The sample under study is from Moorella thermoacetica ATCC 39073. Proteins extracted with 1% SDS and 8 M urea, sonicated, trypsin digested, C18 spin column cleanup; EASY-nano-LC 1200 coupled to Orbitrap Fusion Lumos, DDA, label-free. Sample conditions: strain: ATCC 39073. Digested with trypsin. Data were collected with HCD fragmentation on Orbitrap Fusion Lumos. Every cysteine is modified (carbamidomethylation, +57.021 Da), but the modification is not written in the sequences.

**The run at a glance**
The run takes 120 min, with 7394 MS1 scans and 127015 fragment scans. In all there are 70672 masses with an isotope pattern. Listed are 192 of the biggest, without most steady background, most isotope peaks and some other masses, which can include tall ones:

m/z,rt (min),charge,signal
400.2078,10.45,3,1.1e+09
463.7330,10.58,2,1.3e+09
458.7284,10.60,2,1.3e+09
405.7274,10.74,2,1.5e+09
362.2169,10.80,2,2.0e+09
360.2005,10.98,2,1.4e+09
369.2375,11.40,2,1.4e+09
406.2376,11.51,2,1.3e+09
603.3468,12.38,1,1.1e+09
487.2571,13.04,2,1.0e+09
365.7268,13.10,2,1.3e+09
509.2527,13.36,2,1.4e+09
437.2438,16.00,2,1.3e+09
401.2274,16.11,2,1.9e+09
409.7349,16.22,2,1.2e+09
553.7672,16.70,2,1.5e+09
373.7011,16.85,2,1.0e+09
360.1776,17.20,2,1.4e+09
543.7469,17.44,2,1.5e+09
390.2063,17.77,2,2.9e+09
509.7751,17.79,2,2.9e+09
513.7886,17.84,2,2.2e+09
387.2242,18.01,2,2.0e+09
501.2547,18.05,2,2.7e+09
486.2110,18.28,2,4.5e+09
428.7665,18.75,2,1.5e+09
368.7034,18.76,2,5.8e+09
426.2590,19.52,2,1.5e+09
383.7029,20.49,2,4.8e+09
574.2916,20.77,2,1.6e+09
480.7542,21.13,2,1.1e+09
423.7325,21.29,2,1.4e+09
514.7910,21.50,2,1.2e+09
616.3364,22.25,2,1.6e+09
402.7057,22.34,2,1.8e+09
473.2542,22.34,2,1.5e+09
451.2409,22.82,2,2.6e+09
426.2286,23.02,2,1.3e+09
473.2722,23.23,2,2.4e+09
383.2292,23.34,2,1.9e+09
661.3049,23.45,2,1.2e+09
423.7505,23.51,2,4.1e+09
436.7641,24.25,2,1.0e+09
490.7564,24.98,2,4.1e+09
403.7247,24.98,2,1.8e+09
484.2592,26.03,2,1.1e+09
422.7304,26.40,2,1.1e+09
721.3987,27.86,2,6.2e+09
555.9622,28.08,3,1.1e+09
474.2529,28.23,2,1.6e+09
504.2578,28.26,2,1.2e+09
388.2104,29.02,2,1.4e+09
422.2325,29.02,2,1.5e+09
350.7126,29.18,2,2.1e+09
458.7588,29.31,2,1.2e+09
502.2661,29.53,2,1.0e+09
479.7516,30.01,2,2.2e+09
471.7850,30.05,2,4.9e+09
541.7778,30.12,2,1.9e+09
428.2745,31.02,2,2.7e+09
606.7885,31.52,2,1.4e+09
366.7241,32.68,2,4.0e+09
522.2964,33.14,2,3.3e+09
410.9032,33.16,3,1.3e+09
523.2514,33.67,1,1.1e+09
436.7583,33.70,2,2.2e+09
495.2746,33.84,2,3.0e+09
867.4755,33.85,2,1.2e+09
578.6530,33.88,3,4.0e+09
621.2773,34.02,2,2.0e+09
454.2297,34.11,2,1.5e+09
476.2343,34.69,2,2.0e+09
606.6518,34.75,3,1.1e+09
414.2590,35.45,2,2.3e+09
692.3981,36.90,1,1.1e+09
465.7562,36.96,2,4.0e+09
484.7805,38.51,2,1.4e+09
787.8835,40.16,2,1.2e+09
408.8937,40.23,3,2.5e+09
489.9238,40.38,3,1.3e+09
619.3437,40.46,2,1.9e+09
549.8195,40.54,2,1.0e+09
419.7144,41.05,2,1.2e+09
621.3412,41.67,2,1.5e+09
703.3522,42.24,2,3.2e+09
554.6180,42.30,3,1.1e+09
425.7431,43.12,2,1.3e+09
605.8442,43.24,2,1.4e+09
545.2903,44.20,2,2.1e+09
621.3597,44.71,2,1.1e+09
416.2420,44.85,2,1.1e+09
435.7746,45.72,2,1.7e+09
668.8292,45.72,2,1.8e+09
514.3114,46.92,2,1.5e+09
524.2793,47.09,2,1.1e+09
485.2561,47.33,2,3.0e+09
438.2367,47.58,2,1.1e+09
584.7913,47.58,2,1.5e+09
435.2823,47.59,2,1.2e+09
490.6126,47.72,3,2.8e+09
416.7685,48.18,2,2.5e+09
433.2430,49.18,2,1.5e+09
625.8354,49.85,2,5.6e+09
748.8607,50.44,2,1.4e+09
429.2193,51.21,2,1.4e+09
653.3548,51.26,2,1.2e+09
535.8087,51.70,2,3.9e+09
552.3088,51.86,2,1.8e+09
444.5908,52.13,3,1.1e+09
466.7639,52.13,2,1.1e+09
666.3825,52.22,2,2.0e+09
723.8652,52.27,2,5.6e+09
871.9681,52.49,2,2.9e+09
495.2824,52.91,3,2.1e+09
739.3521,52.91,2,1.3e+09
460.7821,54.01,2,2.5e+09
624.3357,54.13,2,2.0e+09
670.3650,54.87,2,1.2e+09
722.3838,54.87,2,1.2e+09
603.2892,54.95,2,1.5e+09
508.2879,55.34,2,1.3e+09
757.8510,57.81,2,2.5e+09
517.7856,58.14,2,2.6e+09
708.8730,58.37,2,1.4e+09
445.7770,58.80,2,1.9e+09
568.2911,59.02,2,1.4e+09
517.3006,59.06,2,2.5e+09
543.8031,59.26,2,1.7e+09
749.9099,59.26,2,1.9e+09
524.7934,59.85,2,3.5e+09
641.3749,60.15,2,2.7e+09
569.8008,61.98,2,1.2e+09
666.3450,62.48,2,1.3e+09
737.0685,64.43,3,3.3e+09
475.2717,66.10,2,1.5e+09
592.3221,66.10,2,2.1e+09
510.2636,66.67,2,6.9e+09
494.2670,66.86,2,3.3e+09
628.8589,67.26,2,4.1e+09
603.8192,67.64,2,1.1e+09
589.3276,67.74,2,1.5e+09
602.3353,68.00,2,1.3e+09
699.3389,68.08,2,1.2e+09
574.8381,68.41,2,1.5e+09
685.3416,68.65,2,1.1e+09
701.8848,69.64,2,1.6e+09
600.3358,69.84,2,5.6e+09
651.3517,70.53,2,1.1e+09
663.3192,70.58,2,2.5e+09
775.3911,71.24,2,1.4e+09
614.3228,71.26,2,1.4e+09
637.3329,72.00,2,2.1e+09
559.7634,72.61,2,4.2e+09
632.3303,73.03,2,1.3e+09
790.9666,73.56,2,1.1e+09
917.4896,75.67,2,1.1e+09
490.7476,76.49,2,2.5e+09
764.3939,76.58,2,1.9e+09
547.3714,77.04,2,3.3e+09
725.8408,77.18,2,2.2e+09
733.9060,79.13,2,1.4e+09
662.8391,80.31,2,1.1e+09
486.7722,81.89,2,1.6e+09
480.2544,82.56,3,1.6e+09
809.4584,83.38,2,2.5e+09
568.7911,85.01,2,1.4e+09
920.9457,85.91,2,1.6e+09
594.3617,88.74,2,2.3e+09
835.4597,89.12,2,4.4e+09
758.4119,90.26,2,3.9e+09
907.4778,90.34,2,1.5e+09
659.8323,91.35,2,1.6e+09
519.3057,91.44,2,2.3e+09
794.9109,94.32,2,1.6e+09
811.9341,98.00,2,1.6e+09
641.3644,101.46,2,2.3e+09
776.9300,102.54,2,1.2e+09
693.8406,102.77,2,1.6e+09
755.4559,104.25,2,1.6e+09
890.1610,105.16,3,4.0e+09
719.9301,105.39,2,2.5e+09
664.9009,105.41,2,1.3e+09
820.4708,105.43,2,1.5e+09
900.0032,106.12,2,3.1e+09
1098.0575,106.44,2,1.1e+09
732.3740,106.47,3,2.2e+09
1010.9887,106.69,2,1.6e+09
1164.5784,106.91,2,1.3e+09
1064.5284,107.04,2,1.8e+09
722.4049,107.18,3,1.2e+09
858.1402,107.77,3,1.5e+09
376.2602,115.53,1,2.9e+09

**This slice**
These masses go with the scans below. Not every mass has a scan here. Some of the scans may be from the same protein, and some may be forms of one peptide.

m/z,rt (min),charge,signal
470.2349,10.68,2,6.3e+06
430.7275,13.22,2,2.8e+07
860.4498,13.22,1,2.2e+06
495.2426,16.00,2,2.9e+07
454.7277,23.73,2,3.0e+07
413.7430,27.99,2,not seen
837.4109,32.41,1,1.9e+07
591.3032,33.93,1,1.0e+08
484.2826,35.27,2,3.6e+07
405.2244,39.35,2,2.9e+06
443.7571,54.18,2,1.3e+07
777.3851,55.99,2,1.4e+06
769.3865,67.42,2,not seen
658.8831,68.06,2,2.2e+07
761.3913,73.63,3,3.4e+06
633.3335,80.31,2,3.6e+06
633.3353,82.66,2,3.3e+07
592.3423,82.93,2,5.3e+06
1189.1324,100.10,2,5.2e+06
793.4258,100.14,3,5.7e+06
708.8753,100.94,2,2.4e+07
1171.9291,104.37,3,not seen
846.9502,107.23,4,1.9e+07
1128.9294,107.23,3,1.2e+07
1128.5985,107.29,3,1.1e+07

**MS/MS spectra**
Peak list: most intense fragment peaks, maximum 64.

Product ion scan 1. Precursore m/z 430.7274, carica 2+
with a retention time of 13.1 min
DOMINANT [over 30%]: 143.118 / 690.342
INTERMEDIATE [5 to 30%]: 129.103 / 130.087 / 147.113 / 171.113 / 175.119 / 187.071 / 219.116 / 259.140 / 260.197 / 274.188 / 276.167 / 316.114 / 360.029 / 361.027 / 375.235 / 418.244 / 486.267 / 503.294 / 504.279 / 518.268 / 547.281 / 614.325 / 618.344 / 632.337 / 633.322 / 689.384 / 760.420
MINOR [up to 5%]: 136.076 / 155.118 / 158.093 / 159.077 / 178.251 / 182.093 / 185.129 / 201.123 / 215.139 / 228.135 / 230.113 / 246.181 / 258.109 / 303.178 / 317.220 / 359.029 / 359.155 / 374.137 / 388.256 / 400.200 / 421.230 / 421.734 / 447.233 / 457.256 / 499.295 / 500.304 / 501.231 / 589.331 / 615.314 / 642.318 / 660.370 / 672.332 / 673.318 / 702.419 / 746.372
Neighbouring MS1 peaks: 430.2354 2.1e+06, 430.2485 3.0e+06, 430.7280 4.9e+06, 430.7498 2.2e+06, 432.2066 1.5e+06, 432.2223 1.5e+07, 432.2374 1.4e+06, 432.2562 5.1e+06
Fragment matches:
- y1, 175.119
- y2, 276.167
- y3, 375.235
- y4, 504.279
- y5, 633.322
- y6, 690.342
- b2, 171.113
- b3, 228.135
- y1-NH3, 158.093
- y2-NH3, 259.140
- y4-H2O, 486.267
- y5-H2O, 615.314
- y6-H2O, 672.332
- y6-NH3, 673.318
- a2, 143.118
- internal GE-CO, 159.077
- internal GE, 187.071
- internal VT, 201.123
- internal GEE, 316.114
Peptide: AVGEEVTR
Certainty: 99%
Also possible: none

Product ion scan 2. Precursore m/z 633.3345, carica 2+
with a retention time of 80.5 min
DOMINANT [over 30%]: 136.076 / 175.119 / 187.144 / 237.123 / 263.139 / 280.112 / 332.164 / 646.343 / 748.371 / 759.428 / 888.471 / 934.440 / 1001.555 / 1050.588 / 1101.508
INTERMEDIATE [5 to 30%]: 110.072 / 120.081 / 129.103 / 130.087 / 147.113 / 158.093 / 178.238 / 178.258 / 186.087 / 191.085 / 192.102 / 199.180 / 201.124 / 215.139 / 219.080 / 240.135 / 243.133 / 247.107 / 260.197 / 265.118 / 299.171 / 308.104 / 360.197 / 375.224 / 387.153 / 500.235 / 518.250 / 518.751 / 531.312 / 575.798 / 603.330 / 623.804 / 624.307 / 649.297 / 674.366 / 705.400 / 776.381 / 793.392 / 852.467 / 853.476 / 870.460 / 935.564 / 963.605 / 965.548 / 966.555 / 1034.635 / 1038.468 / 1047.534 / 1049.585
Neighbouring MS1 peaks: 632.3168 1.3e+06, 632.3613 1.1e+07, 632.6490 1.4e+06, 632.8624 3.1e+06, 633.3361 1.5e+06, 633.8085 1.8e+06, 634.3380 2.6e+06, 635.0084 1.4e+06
Fragment matches:
- y1, 147.113
- y2, 260.197
- y3, 375.224
- y5, 531.312
- y6, 646.343
- y7, 759.428
- y8, 888.471
- y9, 1001.555
- b2, 265.118
- y1-H2O, 129.103
- y1-NH3, 130.087
- y8-H2O, 870.460
- b2-H2O, 247.107
- b3-H2O, 360.197
- a2, 237.123
- internal DGVD, 387.153
- Imm-Y, 136.076
Peptide: YTLELDGVDLK
Certainty: 99%
Also possible: none
Likely interfering peptide: M[+15.9949]ALWVMEVDR, charge 2, m/z 633.31; its peaks: y1 175.119, b2 219.080, b3 332.164, y5 649.297, y6 748.371, y8 1047.534

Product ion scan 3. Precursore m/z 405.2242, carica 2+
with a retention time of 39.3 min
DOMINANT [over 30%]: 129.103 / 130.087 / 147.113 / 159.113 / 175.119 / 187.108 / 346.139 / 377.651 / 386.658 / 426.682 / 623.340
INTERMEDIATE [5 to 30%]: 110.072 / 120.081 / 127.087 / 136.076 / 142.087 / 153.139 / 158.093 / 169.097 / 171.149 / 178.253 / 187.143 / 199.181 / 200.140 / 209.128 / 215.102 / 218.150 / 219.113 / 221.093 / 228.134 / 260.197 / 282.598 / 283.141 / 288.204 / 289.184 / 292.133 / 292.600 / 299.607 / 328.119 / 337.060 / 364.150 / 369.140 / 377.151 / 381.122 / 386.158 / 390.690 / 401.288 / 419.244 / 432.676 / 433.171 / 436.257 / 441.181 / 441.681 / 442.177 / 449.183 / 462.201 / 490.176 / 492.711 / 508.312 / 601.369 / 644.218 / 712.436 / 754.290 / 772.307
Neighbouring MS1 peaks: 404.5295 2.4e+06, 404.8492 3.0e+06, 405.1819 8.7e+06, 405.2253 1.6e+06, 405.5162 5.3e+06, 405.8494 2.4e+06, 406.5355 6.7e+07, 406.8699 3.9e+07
Fragment matches:
- y1, 147.113
- y2, 260.197
- y4, 508.312
- y5, 623.340
- b2, 187.108
- y1-H2O, 129.103
- y1-NH3, 130.087
- b2-H2O, 169.097
- a2, 159.113
- internal DTF-H2O, 346.139
- internal DTF, 364.150
- Imm-F, 120.081
Peptide: SVDTFLK
Certainty: 90%
Also possible: none

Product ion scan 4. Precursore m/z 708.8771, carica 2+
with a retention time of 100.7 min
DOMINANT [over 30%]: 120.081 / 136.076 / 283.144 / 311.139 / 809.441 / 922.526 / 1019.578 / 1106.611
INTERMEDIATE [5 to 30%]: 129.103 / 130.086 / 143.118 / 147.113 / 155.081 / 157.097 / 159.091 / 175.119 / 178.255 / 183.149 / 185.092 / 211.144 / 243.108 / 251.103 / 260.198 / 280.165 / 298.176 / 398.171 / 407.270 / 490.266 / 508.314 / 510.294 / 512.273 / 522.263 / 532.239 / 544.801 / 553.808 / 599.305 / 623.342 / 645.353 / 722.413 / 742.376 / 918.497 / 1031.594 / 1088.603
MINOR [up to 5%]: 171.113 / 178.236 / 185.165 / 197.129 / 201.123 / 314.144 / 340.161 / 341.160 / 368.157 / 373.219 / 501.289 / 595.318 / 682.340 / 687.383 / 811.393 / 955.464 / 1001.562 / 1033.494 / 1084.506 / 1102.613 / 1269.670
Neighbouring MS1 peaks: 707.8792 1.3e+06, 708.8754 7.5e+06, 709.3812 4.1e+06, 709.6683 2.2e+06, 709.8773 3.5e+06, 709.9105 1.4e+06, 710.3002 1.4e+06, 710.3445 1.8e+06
Relative to scan 3, this peptide measures about 607.31 Da heavier. Recurring here: that scan's y1, y2, y4 and y5.
Fragment matches:
- y1, 147.113
- y2, 260.198
- y3, 407.270
- y4, 508.314
- y5, 623.342
- y6, 722.413
- y7, 809.441
- y8, 922.526
- y9, 1019.578
- y9(2+), 510.294
- y10, 1106.611
- y10(2+), 553.808
- y11, 1269.670
- b2, 311.139
- b3, 398.171
- y1-H2O, 129.103
- y1-NH3, 130.086
- y9-H2O, 1001.562
- y9-H2O(2+), 501.289
- y10-H2O, 1088.603
- y10-H2O(2+), 544.801
- a2, 283.144
- internal SP-CO, 157.097
- internal PL-CO, 183.149
- internal SP, 185.092
- internal LS, 201.123
- internal PL, 211.144
- internal YS, 251.103
- internal SPL-H2O, 280.165
- internal SPL, 298.176
- internal PLSVD, 512.273
- Imm-F, 120.081
- Imm-Y, 136.076
Peptide: FYSPLSVDTFLK
Certainty: 99%
Also possible: none
Likely interfering peptide: AGNAALEEVVMALK, charge 2, m/z 708.38; its peaks: b3 243.108, b4 314.144, y8 918.497, y10 1102.613

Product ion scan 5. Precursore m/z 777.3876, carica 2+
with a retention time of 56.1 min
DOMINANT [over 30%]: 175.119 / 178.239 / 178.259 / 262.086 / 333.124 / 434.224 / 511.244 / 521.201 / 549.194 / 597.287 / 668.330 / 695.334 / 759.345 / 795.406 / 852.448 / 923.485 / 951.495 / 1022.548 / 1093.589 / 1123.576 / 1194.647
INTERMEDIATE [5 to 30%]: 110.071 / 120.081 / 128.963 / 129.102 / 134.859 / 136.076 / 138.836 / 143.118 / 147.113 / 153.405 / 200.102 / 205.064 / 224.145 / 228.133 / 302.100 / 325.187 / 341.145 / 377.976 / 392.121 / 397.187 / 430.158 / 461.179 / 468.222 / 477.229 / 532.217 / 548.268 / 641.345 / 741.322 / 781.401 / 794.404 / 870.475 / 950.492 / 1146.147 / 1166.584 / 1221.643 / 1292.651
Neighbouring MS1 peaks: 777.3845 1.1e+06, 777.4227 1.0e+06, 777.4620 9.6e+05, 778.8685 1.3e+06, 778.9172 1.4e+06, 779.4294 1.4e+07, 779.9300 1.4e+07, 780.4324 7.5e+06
Fragment matches:
- y1, 147.113
- y4, 434.224
- y5, 597.287
- y6, 668.330
- y7, 781.401
- y8, 852.448
- y9, 923.485
- y10, 1022.548
- y11, 1093.589
- y12, 1221.643
- b2, 205.064
- b3, 262.086
- b4, 333.124
- b5, 461.179
- b6, 532.217
- y1-H2O, 129.102
- b6-CH4SO, 468.222
- Imm-Y, 136.076
Peptide: M[+15.9949]GGAQAVAALAYGTEK
Certainty: 99%
Also possible: none
Likely interfering peptide: DGEQTAGVVFANSEK, charge 2, m/z 776.37; its peaks: b3 302.100, b4 430.158, y4 477.229, y5 548.268, y6 695.334, y7 794.404, y9 950.492

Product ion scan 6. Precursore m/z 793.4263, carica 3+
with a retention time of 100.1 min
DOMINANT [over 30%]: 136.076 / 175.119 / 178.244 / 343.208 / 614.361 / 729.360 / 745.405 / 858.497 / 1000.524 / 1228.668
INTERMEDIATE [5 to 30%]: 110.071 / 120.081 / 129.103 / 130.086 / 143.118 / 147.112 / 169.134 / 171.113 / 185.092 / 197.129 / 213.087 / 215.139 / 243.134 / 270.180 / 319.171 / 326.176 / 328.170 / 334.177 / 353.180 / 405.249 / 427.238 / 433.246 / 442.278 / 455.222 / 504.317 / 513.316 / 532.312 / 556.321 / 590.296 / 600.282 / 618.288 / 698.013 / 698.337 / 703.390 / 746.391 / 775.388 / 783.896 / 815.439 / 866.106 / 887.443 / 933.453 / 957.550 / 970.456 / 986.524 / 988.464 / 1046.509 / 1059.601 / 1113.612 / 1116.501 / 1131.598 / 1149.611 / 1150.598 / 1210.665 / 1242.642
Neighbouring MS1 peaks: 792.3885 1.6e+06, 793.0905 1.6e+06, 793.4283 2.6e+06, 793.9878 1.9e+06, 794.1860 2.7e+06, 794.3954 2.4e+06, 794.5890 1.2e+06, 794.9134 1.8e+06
Fragment matches:
- y1, 175.119
- y3, 343.208
- y4, 442.278
- y5, 513.316
- y6, 614.361
- y7, 745.405
- y8, 858.497
- y9, 957.550
- y11, 1131.598
- y12, 1228.668
- b3, 270.180
- b4, 433.246
- b5, 532.312
- b11, 986.524
- b12, 1149.611
- y11-H2O, 1113.612
- y12-H2O, 1210.665
- a2, 129.103
- a4, 405.249
- a5, 504.317
- internal GLY, 334.177
- internal PGGTAA, 455.222
- Imm-Y, 136.076
Peptide: VGLYVPGGTAAYPSSVLMTAVPAR selected as M+1
Certainty: 99%
Also possible: none

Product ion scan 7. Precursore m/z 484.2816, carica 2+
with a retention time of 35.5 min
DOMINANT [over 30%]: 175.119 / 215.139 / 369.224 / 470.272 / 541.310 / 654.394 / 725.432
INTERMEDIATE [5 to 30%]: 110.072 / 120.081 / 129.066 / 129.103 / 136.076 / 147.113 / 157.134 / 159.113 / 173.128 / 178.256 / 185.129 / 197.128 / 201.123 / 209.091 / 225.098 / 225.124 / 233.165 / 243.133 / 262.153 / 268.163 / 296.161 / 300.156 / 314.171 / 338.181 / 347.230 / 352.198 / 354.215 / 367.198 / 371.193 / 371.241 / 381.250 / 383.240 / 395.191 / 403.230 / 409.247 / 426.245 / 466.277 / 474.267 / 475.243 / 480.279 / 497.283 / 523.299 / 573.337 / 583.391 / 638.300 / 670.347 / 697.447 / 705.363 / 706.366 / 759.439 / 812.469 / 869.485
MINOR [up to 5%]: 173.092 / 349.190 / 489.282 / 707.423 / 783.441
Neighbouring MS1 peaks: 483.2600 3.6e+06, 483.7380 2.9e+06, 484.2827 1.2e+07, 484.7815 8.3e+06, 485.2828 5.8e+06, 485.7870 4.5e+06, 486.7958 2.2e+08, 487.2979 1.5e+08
Fragment matches:
- y1, 175.119
- y3, 369.224
- y4, 470.272
- y5, 541.310
- y6, 654.394
- y7, 725.432
- b2, 243.133
- b3, 314.171
- y3-NH3, 352.198
- y5-H2O, 523.299
- y5-H2O(2+), 262.153
- y7-H2O, 707.423
- y7-H2O(2+), 354.215
- b2-H2O, 225.124
- b3-H2O, 296.161
- b4-H2O, 409.247
- b5-H2O, 480.279
- a2, 215.139
- internal IA-CO, 157.134
- internal AT, 173.092
- internal IA, 185.129
- internal ATPP, 367.198
Peptide: EIALATPPR
Certainty: 99%
Also possible: none

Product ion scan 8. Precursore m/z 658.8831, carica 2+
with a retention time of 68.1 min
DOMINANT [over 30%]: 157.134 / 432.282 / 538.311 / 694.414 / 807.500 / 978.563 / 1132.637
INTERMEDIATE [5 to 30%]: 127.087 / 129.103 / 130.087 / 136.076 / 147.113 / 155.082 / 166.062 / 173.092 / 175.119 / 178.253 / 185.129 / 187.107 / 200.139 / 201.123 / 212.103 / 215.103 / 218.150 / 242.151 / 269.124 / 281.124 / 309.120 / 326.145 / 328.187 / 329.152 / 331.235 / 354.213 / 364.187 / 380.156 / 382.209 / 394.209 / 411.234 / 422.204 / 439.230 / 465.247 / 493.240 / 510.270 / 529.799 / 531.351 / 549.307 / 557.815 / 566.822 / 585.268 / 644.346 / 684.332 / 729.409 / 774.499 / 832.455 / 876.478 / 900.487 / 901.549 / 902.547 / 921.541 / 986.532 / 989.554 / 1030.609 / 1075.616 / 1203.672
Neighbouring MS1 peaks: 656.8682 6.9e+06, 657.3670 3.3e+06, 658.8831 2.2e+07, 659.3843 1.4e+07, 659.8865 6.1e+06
Fragment matches:
- y1, 147.113
- y2, 218.150
- y3, 331.235
- y4, 432.282
- y5, 531.351
- y6, 694.414
- y7, 807.500
- y8, 921.541
- y9, 978.563
- y10, 1075.616
- y10(2+), 538.311
- y11, 1132.637
- y11(2+), 566.822
- y12, 1203.672
- b2, 185.129
- b3, 242.151
- b6, 510.270
- b10, 986.532
- y1-H2O, 129.103
- y1-NH3, 130.087
- y2-H2O, 200.139
- y2-NH3, 201.123
- y10-NH3(2+), 529.799
- y11-H2O(2+), 557.815
- b6-NH3, 493.240
- a2, 157.134
- internal GP-CO, 127.087
- internal GP, 155.082
- internal GPG, 212.103
- internal PGN, 269.124
- internal GPGN, 326.145
- internal YVT, 364.187
- internal PGNI, 382.209
- Imm-Y, 136.076
Peptide: IAGPGNIYVTLAK
Certainty: 99%
Also possible: none

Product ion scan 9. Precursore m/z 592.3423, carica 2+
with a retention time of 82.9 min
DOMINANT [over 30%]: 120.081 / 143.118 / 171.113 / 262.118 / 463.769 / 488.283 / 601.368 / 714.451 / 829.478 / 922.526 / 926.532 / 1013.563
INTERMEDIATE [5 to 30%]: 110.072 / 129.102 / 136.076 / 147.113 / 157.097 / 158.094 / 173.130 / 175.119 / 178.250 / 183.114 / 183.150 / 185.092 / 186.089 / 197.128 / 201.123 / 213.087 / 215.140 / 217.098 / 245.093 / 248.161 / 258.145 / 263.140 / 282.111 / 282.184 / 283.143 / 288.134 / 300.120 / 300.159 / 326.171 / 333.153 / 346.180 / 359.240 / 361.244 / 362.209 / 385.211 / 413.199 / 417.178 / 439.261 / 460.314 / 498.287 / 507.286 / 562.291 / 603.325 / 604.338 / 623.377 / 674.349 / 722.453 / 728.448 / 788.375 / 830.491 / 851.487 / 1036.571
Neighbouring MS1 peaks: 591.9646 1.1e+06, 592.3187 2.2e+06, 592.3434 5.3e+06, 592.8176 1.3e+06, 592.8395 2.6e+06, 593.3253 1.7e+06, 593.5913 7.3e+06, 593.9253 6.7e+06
Fragment matches:
- y1, 175.119
- y3, 359.240
- y4, 488.283
- y5, 601.368
- y6, 714.451
- y7, 829.478
- y8, 926.532
- y8(2+), 463.769
- y9, 1013.563
- y9(2+), 507.286
- b2, 171.113
- b3, 258.145
- y1-NH3, 158.094
- a2, 143.118
- internal SP-CO, 157.097
- internal SP, 185.092
- internal PD, 213.087
- internal SPD-H2O, 282.111
- internal SPD, 300.120
- internal PDL, 326.171
Peptide: AVSPDLLEALR
Certainty: 90%
Also possible: none
Likely interfering peptide: FNAEVYVLTK, charge 2, m/z 592.32; its peaks: y1 147.113, y2 248.161, b2 262.118, y3 361.244, y4 460.314, y5 623.377, y7 851.487, y8 922.526, y9 1036.571

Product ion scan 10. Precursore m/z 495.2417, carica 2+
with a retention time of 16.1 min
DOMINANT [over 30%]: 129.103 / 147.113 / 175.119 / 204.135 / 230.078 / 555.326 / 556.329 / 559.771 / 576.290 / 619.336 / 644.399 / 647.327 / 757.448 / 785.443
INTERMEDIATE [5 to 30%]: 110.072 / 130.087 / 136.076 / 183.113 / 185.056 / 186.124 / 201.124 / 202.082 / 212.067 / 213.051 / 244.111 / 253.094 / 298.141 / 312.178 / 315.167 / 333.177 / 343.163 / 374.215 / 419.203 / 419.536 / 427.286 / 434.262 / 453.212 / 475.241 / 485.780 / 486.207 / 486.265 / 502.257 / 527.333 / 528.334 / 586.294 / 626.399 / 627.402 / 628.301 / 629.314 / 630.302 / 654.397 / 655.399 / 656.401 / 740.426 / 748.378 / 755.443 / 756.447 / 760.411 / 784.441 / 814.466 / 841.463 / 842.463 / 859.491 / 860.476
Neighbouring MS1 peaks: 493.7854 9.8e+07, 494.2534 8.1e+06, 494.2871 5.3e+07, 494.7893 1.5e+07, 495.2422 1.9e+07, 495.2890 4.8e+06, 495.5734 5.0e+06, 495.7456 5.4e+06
Fragment matches:
- y1, 175.119
- y2, 312.178
- y3, 475.241
- y4, 576.290
- y5, 647.327
- y6, 760.411
- b2, 230.078
- b3, 343.163
- y5-H2O, 629.314
- y5-NH3, 630.302
- b2-H2O, 212.067
- b2-NH3, 213.051
- a2, 202.082
- a3, 315.167
- Imm-H, 110.072
- Imm-Y, 136.076
Peptide: DNIATYHR
Certainty: 90%
Also possible: none

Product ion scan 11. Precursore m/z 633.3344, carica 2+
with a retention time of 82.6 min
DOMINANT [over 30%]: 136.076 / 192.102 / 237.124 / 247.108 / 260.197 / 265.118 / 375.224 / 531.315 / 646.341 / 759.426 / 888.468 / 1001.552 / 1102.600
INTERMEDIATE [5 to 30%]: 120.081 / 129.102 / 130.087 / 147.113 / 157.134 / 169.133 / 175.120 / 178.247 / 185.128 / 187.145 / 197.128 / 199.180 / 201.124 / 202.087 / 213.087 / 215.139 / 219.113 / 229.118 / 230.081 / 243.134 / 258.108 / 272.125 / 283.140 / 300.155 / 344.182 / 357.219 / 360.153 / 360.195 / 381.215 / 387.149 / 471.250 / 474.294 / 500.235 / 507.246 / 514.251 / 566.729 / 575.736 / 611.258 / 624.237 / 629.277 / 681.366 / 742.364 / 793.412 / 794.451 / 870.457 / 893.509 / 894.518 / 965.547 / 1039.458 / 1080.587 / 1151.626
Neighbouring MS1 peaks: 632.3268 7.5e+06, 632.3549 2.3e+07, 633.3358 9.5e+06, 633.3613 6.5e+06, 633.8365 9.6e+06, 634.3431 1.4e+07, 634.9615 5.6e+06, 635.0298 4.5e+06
Same precursor as scan 2, but 2 min later. Shared peaks include that scan's y1, y2, y3, y5, y6, y7, y8 and y9.
Fragment matches:
- y1, 147.113
- y2, 260.197
- y3, 375.224
- y4, 474.294
- y5, 531.315
- y6, 646.341
- y7, 759.426
- y8, 888.468
- y9, 1001.552
- y10, 1102.600
- b2, 265.118
- b4, 507.246
- y1-H2O, 129.102
- y1-NH3, 130.087
- y8-H2O, 870.457
- b2-H2O, 247.108
- b3-H2O, 360.195
- a2, 237.124
- internal TL-CO, 187.145
- internal TL-H2O, 197.128
- internal LD-CO, 201.124
- internal TL, 215.139
- internal LD, 229.118
- internal LE, 243.134
- internal DGV, 272.125
- internal TLE, 344.182
- internal DGVD, 387.149
- Imm-Y, 136.076
Peptide: YTLELDGVDLK
Certainty: 99%
Also possible: none

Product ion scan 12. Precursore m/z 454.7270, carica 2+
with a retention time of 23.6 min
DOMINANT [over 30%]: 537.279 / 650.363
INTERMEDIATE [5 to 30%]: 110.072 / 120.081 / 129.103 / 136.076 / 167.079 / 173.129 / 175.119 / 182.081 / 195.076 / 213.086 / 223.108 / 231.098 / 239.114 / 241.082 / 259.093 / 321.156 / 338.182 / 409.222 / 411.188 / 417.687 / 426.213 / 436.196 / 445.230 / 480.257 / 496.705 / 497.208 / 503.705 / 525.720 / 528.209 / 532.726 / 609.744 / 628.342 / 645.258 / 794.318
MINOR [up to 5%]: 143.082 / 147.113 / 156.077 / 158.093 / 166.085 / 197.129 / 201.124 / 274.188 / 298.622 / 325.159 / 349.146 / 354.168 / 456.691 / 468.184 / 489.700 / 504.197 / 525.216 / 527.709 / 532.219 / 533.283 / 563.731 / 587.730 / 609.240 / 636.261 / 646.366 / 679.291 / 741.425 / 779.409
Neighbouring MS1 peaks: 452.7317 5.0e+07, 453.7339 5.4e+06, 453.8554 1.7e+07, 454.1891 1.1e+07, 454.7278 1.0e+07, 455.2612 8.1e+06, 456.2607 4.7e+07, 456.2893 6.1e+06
Fragment matches:
- y1, 175.119
- y2, 338.182
- y3, 409.222
- y4, 480.257
- y5, 537.279
- y6, 650.363
- y7, 779.409
- b2, 259.093
- y1-NH3, 158.093
- y2-NH3, 321.156
- b2-H2O, 241.082
- b3-H2O, 354.168
- b4-H2O, 411.188
- a2, 231.098
- internal AA, 143.082
- Imm-Y, 136.076
Peptide: EEIGAAYR
Certainty: 99%
Also possible: none

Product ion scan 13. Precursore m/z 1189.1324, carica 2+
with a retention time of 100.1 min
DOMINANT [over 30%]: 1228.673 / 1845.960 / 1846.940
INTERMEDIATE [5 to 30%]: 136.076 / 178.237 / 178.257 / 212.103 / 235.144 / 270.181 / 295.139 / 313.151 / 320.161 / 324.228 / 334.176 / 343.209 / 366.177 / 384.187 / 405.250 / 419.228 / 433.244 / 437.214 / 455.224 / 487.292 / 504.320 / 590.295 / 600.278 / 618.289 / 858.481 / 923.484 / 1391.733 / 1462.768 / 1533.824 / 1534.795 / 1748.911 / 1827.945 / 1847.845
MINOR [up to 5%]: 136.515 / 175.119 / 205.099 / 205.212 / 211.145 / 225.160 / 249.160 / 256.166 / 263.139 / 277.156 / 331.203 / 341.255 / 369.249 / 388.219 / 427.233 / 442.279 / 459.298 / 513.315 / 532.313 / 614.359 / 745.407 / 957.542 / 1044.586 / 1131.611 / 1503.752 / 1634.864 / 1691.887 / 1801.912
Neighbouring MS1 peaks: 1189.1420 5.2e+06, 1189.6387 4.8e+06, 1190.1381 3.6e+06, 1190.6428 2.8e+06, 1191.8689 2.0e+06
Fragment matches:
- y1, 175.119
- y3, 343.209
- y4, 442.279
- y5, 513.315
- y6, 614.359
- y7, 745.407
- y8, 858.481
- y9, 957.542
- y10, 1044.586
- y11, 1131.611
- y12, 1228.673
- y13, 1391.733
- y14, 1462.768
- y15, 1533.824
- y16, 1634.864
- y17, 1691.887
- y18, 1748.911
- y19, 1845.960
- y19(2+), 923.484
- b3, 270.181
- b4, 433.244
- b5, 532.313
- y19-H2O, 1827.945
- b19-H2O, 1846.940
- a4, 405.250
- a5, 504.320
- internal PGG, 212.103
- internal YV-CO, 235.144
- internal LY-CO, 249.160
- internal YV, 263.139
- internal LY, 277.156
- internal PGGT, 313.151
- internal GLY, 334.176
- internal PGGTA, 384.187
- internal PGGTAA, 455.224
- Imm-Y, 136.076
Peptide: VGLYVPGGTAAYPSSVLMTAVPAR
Certainty: 99%
Also possible: none

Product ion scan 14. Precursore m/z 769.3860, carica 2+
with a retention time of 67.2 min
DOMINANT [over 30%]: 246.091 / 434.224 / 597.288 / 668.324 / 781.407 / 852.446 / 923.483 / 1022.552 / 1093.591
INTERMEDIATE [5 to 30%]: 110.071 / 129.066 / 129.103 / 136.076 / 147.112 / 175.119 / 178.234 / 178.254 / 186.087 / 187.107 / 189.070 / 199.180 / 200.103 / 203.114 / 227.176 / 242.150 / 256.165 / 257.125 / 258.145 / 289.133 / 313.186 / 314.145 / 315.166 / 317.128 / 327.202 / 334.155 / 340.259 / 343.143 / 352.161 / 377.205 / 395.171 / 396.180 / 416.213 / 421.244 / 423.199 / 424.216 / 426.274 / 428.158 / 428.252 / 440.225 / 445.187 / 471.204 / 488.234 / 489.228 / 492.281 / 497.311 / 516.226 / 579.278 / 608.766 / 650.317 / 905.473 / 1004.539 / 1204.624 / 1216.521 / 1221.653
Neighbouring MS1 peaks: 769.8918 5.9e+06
Compared with scan 5, the neutral mass is about 16.00 Da lighter. The peaks in common include scan 5's y5, y6, y7, y8, y9, y10, y11 and y12. Shifted by that mass: that scan's b4 to 317.128, b5 to 445.187, b6 to 516.226.
Fragment matches:
- y1, 147.112
- y3, 377.205
- y4, 434.224
- y5, 597.288
- y6, 668.324
- y7, 781.407
- y8, 852.446
- y9, 923.483
- y10, 1022.552
- y11, 1093.591
- y12, 1221.653
- b2, 189.070
- b3, 246.091
- b4, 317.128
- b5, 445.187
- b6, 516.226
- y1-H2O, 129.103
- y2-H2O, 258.145
- y4-H2O, 416.213
- y5-H2O, 579.278
- y6-H2O, 650.317
- y9-H2O, 905.473
- y10-H2O, 1004.539
- y12-NH3, 1204.624
- b5-NH3, 428.158
- a4, 289.133
- internal GA, 129.066
- internal GGA, 186.087
- internal AQ, 200.103
- internal AVA, 242.150
- internal AAL, 256.165
- internal GAQ, 257.125
- internal AVAA, 313.186
- internal GGAQ, 314.145
- internal AALA, 327.202
- Imm-Y, 136.076
Peptide: MGGAQAVAALAYGTEK
Certainty: 99%
Also possible: none

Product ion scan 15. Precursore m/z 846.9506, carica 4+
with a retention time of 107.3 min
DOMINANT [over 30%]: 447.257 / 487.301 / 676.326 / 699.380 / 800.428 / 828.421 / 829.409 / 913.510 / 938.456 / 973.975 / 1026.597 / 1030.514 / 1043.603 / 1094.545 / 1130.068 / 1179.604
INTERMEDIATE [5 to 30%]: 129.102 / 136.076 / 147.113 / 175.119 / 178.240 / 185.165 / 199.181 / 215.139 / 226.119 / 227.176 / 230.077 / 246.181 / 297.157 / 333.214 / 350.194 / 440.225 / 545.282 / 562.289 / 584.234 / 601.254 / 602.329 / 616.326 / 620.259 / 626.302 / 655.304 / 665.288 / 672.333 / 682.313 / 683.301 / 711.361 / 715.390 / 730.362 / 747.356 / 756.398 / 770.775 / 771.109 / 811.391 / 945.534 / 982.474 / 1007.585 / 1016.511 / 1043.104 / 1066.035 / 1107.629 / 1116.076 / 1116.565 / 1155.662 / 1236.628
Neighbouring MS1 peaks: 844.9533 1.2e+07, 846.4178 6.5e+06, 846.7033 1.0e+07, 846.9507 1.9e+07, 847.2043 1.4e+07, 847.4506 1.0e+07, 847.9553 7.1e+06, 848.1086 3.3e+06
Fragment matches:
- y1, 175.119
- y5, 487.301
- y6, 602.329
- y7, 699.380
- y7(2+), 350.194
- y8, 800.428
- y9, 913.510
- y10, 1026.597
- b4, 440.225
- b5, 626.302
- b9, 982.474
- b17(2+), 938.456
- b18(2+), 973.975
- b19(2+), 1030.514
- b20(2+), 1066.035
- b21(2+), 1094.545
- b22(2+), 1130.068
- b23(2+), 1179.604
- internal LL-CO, 199.181
- internal IT, 215.139
- internal LL, 227.176
Peptide: ARPDWVAADLLSQAEHDALAGAVLITPDAGLAR selected as M+1
Certainty: 99%
Also possible: none

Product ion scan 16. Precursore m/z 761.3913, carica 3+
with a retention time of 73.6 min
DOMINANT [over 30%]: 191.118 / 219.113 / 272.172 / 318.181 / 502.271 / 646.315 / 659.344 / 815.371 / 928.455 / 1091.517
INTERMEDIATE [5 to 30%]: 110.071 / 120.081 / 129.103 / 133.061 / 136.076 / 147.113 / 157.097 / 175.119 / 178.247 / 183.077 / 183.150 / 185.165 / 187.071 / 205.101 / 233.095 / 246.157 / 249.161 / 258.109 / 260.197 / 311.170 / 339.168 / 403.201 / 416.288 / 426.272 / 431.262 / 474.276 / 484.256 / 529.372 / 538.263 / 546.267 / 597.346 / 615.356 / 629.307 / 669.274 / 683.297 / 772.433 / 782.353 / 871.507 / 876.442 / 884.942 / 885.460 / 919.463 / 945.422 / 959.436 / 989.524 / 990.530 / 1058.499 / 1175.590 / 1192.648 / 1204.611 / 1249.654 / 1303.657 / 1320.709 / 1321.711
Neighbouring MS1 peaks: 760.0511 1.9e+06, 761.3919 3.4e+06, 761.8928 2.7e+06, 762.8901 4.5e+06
Fragment matches:
- y1, 175.119
- y2, 246.157
- y7, 659.344
- y8, 772.433
- y9, 871.507
- y12, 1192.648
- y13, 1249.654
- y14, 1320.709
- y18(2+), 884.942
- y14-NH3, 1303.657
- y18-NH3(2+), 876.442
- Imm-H, 110.071
- Imm-Y, 136.076
- y14 iso1, 1321.711
Peptide: SSEPLGDYLAGPSHVLPTGGTAR
Certainty: 90%
Also possible: none

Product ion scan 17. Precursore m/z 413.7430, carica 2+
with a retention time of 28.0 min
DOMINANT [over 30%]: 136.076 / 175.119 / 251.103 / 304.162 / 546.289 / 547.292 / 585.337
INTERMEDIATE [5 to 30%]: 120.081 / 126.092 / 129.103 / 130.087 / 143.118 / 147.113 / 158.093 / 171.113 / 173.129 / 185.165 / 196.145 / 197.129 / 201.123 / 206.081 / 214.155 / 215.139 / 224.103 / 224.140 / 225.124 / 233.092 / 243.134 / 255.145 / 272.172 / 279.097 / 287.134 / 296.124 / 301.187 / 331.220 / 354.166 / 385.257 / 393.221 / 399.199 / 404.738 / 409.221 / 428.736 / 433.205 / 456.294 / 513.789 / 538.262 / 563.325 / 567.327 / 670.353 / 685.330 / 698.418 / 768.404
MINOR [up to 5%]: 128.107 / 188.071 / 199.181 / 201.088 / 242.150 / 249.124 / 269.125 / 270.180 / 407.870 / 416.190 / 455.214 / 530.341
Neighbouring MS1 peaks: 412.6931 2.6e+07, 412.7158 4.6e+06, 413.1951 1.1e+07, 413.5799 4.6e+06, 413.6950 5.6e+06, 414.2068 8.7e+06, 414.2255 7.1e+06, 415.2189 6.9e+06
Fragment matches:
- y1, 175.119
- y2, 272.172
- y3, 385.257
- y4, 456.294
- y5, 585.337
- y6, 698.418
- b2, 242.150
- y1-NH3, 158.093
- y2-NH3, 255.145
- y5-H2O, 567.327
- b2-H2O, 224.140
- b2-NH3, 225.124
- b3-NH3, 354.166
- a2, 214.155
- precursor-H2O(2+), 404.738
Peptide: QLEALPR
Certainty: 99%
Also possible: none

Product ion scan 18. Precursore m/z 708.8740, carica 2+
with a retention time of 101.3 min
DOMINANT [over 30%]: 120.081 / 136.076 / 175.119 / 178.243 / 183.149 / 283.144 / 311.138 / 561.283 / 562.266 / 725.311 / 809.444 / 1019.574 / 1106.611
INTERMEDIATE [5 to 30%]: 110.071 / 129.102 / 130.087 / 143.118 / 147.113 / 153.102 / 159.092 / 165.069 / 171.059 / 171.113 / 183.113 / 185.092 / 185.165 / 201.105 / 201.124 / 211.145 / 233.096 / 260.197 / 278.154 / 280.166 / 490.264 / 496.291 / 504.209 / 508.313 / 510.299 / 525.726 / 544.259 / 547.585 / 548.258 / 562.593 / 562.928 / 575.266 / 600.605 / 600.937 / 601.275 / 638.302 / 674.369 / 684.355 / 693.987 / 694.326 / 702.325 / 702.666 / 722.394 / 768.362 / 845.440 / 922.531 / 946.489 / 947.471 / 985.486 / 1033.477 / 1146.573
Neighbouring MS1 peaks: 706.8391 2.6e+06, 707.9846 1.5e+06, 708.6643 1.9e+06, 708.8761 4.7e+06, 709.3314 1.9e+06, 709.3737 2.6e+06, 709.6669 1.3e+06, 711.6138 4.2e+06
The same precursor as scan 4. Shared peaks include that scan's y1, y2, y4, y7, y8, y9, y9(2+) and y10.
Fragment matches:
- y1, 147.113
- y2, 260.197
- y4, 508.313
- y7, 809.444
- y8, 922.531
- y9, 1019.574
- y9(2+), 510.299
- y10, 1106.611
- b2, 311.138
- y1-H2O, 129.102
- y1-NH3, 130.087
- a2, 283.144
- Imm-F, 120.081
- Imm-Y, 136.076
Peptide: FYSPLSVDTFLK
Certainty: 99%
Also possible: none

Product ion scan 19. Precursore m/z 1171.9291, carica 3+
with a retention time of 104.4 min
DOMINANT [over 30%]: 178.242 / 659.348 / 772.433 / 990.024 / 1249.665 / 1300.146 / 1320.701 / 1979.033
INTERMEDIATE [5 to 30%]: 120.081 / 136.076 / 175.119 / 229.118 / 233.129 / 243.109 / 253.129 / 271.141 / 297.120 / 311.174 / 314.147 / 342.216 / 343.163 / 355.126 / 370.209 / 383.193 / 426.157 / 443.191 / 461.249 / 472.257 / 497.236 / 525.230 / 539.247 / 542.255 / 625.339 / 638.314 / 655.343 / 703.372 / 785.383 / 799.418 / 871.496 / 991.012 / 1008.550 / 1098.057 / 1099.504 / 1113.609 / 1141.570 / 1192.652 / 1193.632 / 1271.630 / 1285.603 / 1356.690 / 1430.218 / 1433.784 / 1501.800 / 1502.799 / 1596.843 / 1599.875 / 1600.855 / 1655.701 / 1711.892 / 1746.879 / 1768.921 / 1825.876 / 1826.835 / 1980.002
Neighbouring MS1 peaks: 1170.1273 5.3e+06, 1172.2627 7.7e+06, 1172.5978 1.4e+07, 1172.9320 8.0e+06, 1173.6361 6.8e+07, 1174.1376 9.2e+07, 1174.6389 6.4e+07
Against scan 16, this peptide measures about 1231.61 Da heavier. Recurring here: scan 16's y1, y7, y8, y9, y12, y13 and y14.
Fragment matches:
- y1, 175.119
- y5, 461.249
- y7, 659.348
- y8, 772.433
- y9, 871.496
- y10, 1008.550
- y12, 1192.652
- y13, 1249.665
- y13(2+), 625.339
- y14, 1320.701
- y15, 1433.784
- y16, 1596.843
- y17, 1711.892
- y18, 1768.921
- y20, 1979.033
- y20(2+), 990.024
- y22(2+), 1098.057
- y23(2+), 1141.570
- y25(2+), 1271.630
- y26(2+), 1300.146
- y27(2+), 1356.690
- y28(2+), 1430.218
- b2, 229.118
- b3, 343.163
- b6, 542.255
- b7, 655.343
- b6-NH3, 525.230
- b7-NH3, 638.314
- b8-NH3, 785.383
- internal NAG, 243.109
- internal NAGA, 314.147
- internal PLGD, 383.193
- Imm-F, 120.081
- Imm-Y, 136.076
Peptide: VENAGAIFLGPYSSEPLGDYLAGPSHVLPTGGTAR
Certainty: 99%
Also possible: none

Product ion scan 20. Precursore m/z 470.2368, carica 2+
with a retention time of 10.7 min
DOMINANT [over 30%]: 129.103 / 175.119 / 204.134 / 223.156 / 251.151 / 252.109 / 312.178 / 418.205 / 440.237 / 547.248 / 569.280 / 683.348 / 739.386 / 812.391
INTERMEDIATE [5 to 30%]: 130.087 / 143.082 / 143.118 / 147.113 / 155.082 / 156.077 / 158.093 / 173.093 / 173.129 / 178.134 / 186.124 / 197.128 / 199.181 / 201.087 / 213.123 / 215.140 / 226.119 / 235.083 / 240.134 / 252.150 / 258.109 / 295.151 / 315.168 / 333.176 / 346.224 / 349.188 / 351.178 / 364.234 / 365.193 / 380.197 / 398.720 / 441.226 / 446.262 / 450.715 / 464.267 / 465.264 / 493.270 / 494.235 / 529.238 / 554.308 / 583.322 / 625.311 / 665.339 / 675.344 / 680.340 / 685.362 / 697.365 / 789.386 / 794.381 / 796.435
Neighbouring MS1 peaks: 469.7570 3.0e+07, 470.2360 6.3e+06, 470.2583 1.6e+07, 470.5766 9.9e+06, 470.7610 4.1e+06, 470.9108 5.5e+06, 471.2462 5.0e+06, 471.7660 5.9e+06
Fragment matches:
- y1, 175.119
- y4, 440.237
- y5, 569.280
- y7, 739.386
- b2, 201.087
- b3, 258.109
- y1-NH3, 158.093
- y6-NH3, 665.339
- y6-NH3(2+), 333.176
- a2, 173.093
Peptide: AEGLEGHAR
Certainty: 95%
Also possible: AEGLEGAHR (5%)
Two adjacent residues could be the other way round.
Likely interfering peptide: AAVNHIEGK, charge 2, m/z 469.76; its peaks: b2 143.082, y1 147.113, y2 204.134, y4 446.262, y5 583.322, y6 697.365, y7 796.435

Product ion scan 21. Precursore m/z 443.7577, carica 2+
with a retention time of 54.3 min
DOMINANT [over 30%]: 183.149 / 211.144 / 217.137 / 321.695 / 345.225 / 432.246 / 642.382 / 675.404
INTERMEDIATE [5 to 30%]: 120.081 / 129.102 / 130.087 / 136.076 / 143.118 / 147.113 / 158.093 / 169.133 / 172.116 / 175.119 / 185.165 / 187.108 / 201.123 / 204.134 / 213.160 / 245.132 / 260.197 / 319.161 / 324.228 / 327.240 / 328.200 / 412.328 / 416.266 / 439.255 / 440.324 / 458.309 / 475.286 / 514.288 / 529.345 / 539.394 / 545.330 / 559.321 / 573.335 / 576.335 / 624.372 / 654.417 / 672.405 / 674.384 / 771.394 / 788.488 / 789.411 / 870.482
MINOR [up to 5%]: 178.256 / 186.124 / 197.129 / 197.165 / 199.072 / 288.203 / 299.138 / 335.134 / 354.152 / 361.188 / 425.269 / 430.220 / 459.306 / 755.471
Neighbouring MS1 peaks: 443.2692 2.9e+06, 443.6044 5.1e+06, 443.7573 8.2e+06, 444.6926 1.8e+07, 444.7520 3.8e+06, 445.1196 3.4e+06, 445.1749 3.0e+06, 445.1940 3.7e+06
Fragment matches:
- y1, 147.113
- y2, 204.134
- y3, 319.161
- y4, 432.246
- y5, 545.330
- y6, 642.382
- y6(2+), 321.695
- y7, 755.471
- b2, 245.132
- y1-H2O, 129.102
- y1-NH3, 130.087
- y2-H2O, 186.124
- y2-NH3, 187.108
- y6-H2O, 624.372
- a2, 217.137
- internal LPL, 324.228
- internal PLID, 439.255
Peptide: MLPLIDGK
Certainty: 99%
Also possible: none

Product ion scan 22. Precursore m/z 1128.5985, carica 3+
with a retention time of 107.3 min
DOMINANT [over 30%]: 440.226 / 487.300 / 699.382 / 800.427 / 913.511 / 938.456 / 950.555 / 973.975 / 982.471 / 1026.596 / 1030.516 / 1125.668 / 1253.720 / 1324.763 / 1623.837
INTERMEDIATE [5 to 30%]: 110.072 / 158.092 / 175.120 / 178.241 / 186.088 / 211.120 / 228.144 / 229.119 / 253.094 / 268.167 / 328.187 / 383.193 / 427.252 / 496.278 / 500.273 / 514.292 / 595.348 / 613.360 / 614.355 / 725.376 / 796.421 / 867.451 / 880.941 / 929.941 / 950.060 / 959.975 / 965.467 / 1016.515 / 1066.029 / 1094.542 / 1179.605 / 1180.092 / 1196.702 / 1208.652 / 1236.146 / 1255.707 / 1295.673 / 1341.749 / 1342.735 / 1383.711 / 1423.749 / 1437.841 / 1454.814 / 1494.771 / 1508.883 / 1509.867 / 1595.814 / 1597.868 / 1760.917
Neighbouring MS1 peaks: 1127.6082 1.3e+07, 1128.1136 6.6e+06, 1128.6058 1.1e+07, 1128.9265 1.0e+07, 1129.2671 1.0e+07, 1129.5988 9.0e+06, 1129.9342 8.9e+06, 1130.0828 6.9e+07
Fragment matches:
- y1, 175.120
- y5, 487.300
- y7, 699.382
- y8, 800.427
- y9, 913.511
- y10, 1026.596
- y11, 1125.668
- y12, 1196.702
- y13, 1253.720
- y14, 1324.763
- y15, 1437.841
- y16, 1508.883
- b2, 228.144
- b4, 440.226
- b6, 725.376
- b7, 796.421
- b8, 867.451
- b9, 982.471
- b11, 1208.652
- b12, 1295.673
- b13, 1423.749
- b14, 1494.771
- b15, 1623.837
- b16(2+), 880.941
- b17(2+), 938.456
- b18(2+), 973.975
- b19(2+), 1030.516
- b20(2+), 1066.029
- b21(2+), 1094.542
- b23(2+), 1179.605
- b24(2+), 1236.146
- y1-NH3, 158.092
- b2-NH3, 211.120
- b17-NH3(2+), 929.941
- a15, 1595.814
- internal DL, 229.119
- internal HD, 253.094
- Imm-H, 110.072
Peptide: ARPDWVAADLLSQAEHDALAGAVLITPDAGLAR
Certainty: 99%
Also possible: none

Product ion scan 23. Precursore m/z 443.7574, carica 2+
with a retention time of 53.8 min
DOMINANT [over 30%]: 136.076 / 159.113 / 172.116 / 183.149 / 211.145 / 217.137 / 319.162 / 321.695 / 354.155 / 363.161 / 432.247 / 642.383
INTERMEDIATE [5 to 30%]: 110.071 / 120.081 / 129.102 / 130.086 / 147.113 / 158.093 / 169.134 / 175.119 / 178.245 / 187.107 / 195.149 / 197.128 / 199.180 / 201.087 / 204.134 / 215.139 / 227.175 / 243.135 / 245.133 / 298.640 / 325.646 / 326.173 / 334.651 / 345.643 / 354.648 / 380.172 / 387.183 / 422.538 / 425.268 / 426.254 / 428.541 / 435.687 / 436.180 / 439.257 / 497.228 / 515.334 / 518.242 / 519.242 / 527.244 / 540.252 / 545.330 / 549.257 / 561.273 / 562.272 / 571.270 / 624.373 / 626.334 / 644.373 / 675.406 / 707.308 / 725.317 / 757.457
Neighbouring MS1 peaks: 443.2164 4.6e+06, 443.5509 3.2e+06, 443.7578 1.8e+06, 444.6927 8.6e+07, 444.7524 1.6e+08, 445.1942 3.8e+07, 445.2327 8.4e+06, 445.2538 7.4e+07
The same precursor as scan 21 and at about the same time. Shared peaks include that scan's b2, y1, y2, y3, y4, y5, y6 and y6(2+).
Fragment matches:
- y1, 147.113
- y2, 204.134
- y3, 319.162
- y4, 432.247
- y5, 545.330
- y6, 642.383
- y6(2+), 321.695
- b2, 245.133
- y1-H2O, 129.102
- y1-NH3, 130.086
- y2-NH3, 187.107
- y6-H2O, 624.373
- a2, 217.137
- internal PLID, 439.257
Peptide: MLPLIDGK
Certainty: 99%
Also possible: none

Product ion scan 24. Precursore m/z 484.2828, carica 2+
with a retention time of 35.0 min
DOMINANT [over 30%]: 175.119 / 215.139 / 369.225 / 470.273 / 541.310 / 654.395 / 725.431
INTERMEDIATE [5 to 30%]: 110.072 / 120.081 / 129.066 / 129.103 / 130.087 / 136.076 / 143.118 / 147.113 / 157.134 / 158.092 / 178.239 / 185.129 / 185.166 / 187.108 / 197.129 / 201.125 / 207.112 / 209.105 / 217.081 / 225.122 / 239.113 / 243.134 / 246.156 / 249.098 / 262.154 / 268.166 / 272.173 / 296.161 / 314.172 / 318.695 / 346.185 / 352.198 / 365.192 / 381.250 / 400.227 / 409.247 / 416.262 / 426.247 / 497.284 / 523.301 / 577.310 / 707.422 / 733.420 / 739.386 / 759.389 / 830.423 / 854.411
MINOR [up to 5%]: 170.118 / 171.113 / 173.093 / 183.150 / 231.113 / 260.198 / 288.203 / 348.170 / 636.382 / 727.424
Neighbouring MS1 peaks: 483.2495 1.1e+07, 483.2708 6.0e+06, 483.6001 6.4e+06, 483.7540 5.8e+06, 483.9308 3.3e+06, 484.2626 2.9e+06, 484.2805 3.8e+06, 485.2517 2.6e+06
Same precursor as scan 7 and at about the same time. Recurring here: that scan's b2, b3, y1, y3, y4, y5, y6 and y7.
Fragment matches:
- y1, 175.119
- y2, 272.173
- y3, 369.225
- y4, 470.273
- y5, 541.310
- y6, 654.395
- y7, 725.431
- b2, 243.134
- b3, 314.172
- y1-NH3, 158.092
- y3-NH3, 352.198
- y5-H2O, 523.301
- y5-H2O(2+), 262.154
- y6-H2O, 636.382
- y6-H2O(2+), 318.695
- y7-H2O, 707.422
- b2-H2O, 225.122
- b3-H2O, 296.161
- b4-H2O, 409.247
- a2, 215.139
- internal IA-CO, 157.134
- internal AT, 173.093
- internal IA, 185.129
Peptide: EIALATPPR
Certainty: 99%
Also possible: none

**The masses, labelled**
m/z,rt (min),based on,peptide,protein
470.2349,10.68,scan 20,AEGLEGHAR,hisD
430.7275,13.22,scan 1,AVGEEVTR,hisD
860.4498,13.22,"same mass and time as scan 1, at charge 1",AVGEEVTR,hisD
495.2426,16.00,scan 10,DNIATYHR,hisD
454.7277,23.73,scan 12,EEIGAAYR,hisD
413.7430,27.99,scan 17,QLEALPR,hisD
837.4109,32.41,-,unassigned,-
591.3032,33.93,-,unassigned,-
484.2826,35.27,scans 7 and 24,EIALATPPR,hisD
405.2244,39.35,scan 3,SVDTFLK,hisD
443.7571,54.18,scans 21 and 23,MLPLIDGK,hisD
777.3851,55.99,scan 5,M[+15.9949]GGAQAVAALAYGTEK,hisD
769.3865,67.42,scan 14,MGGAQAVAALAYGTEK,hisD
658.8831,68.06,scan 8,IAGPGNIYVTLAK,hisD
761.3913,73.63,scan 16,SSEPLGDYLAGPSHVLPTGGTAR,hisD
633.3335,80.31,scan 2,YTLELDGVDLK,hisD
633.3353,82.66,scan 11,YTLELDGVDLK,hisD
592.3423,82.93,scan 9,AVSPDLLEALR,hisD
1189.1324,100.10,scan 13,VGLYVPGGTAAYPSSVLMTAVPAR,hisD
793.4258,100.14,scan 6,VGLYVPGGTAAYPSSVLMTAVPAR selected as M+1,hisD
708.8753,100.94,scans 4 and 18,FYSPLSVDTFLK,hisD
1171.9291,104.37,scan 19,VENAGAIFLGPYSSEPLGDYLAGPSHVLPTGGTAR,hisD
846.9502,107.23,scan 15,ARPDWVAADLLSQAEHDALAGAVLITPDAGLAR selected as M+1,hisD
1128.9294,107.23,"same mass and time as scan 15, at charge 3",ARPDWVAADLLSQAEHDALAGAVLITPDAGLAR selected as M+1,hisD
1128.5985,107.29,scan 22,ARPDWVAADLLSQAEHDALAGAVLITPDAGLAR,hisD

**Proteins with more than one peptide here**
- Scans 1, 2, 3, 4, 5, 6, 7, 8, 9, 10, 11, 12, 13, 14, 15, 16, 17, 18, 19, 20, 21, 22, 23 and 24: 17 peptides of Histidinol dehydrogenase (hisD, Q2RGV8). These scans cover residues 1-8, 46-56, 65-83, 87-94, 121-144, 150-158, 182-197, 204-216, 242-289, 338-384 and 409-417 of its 424 residues.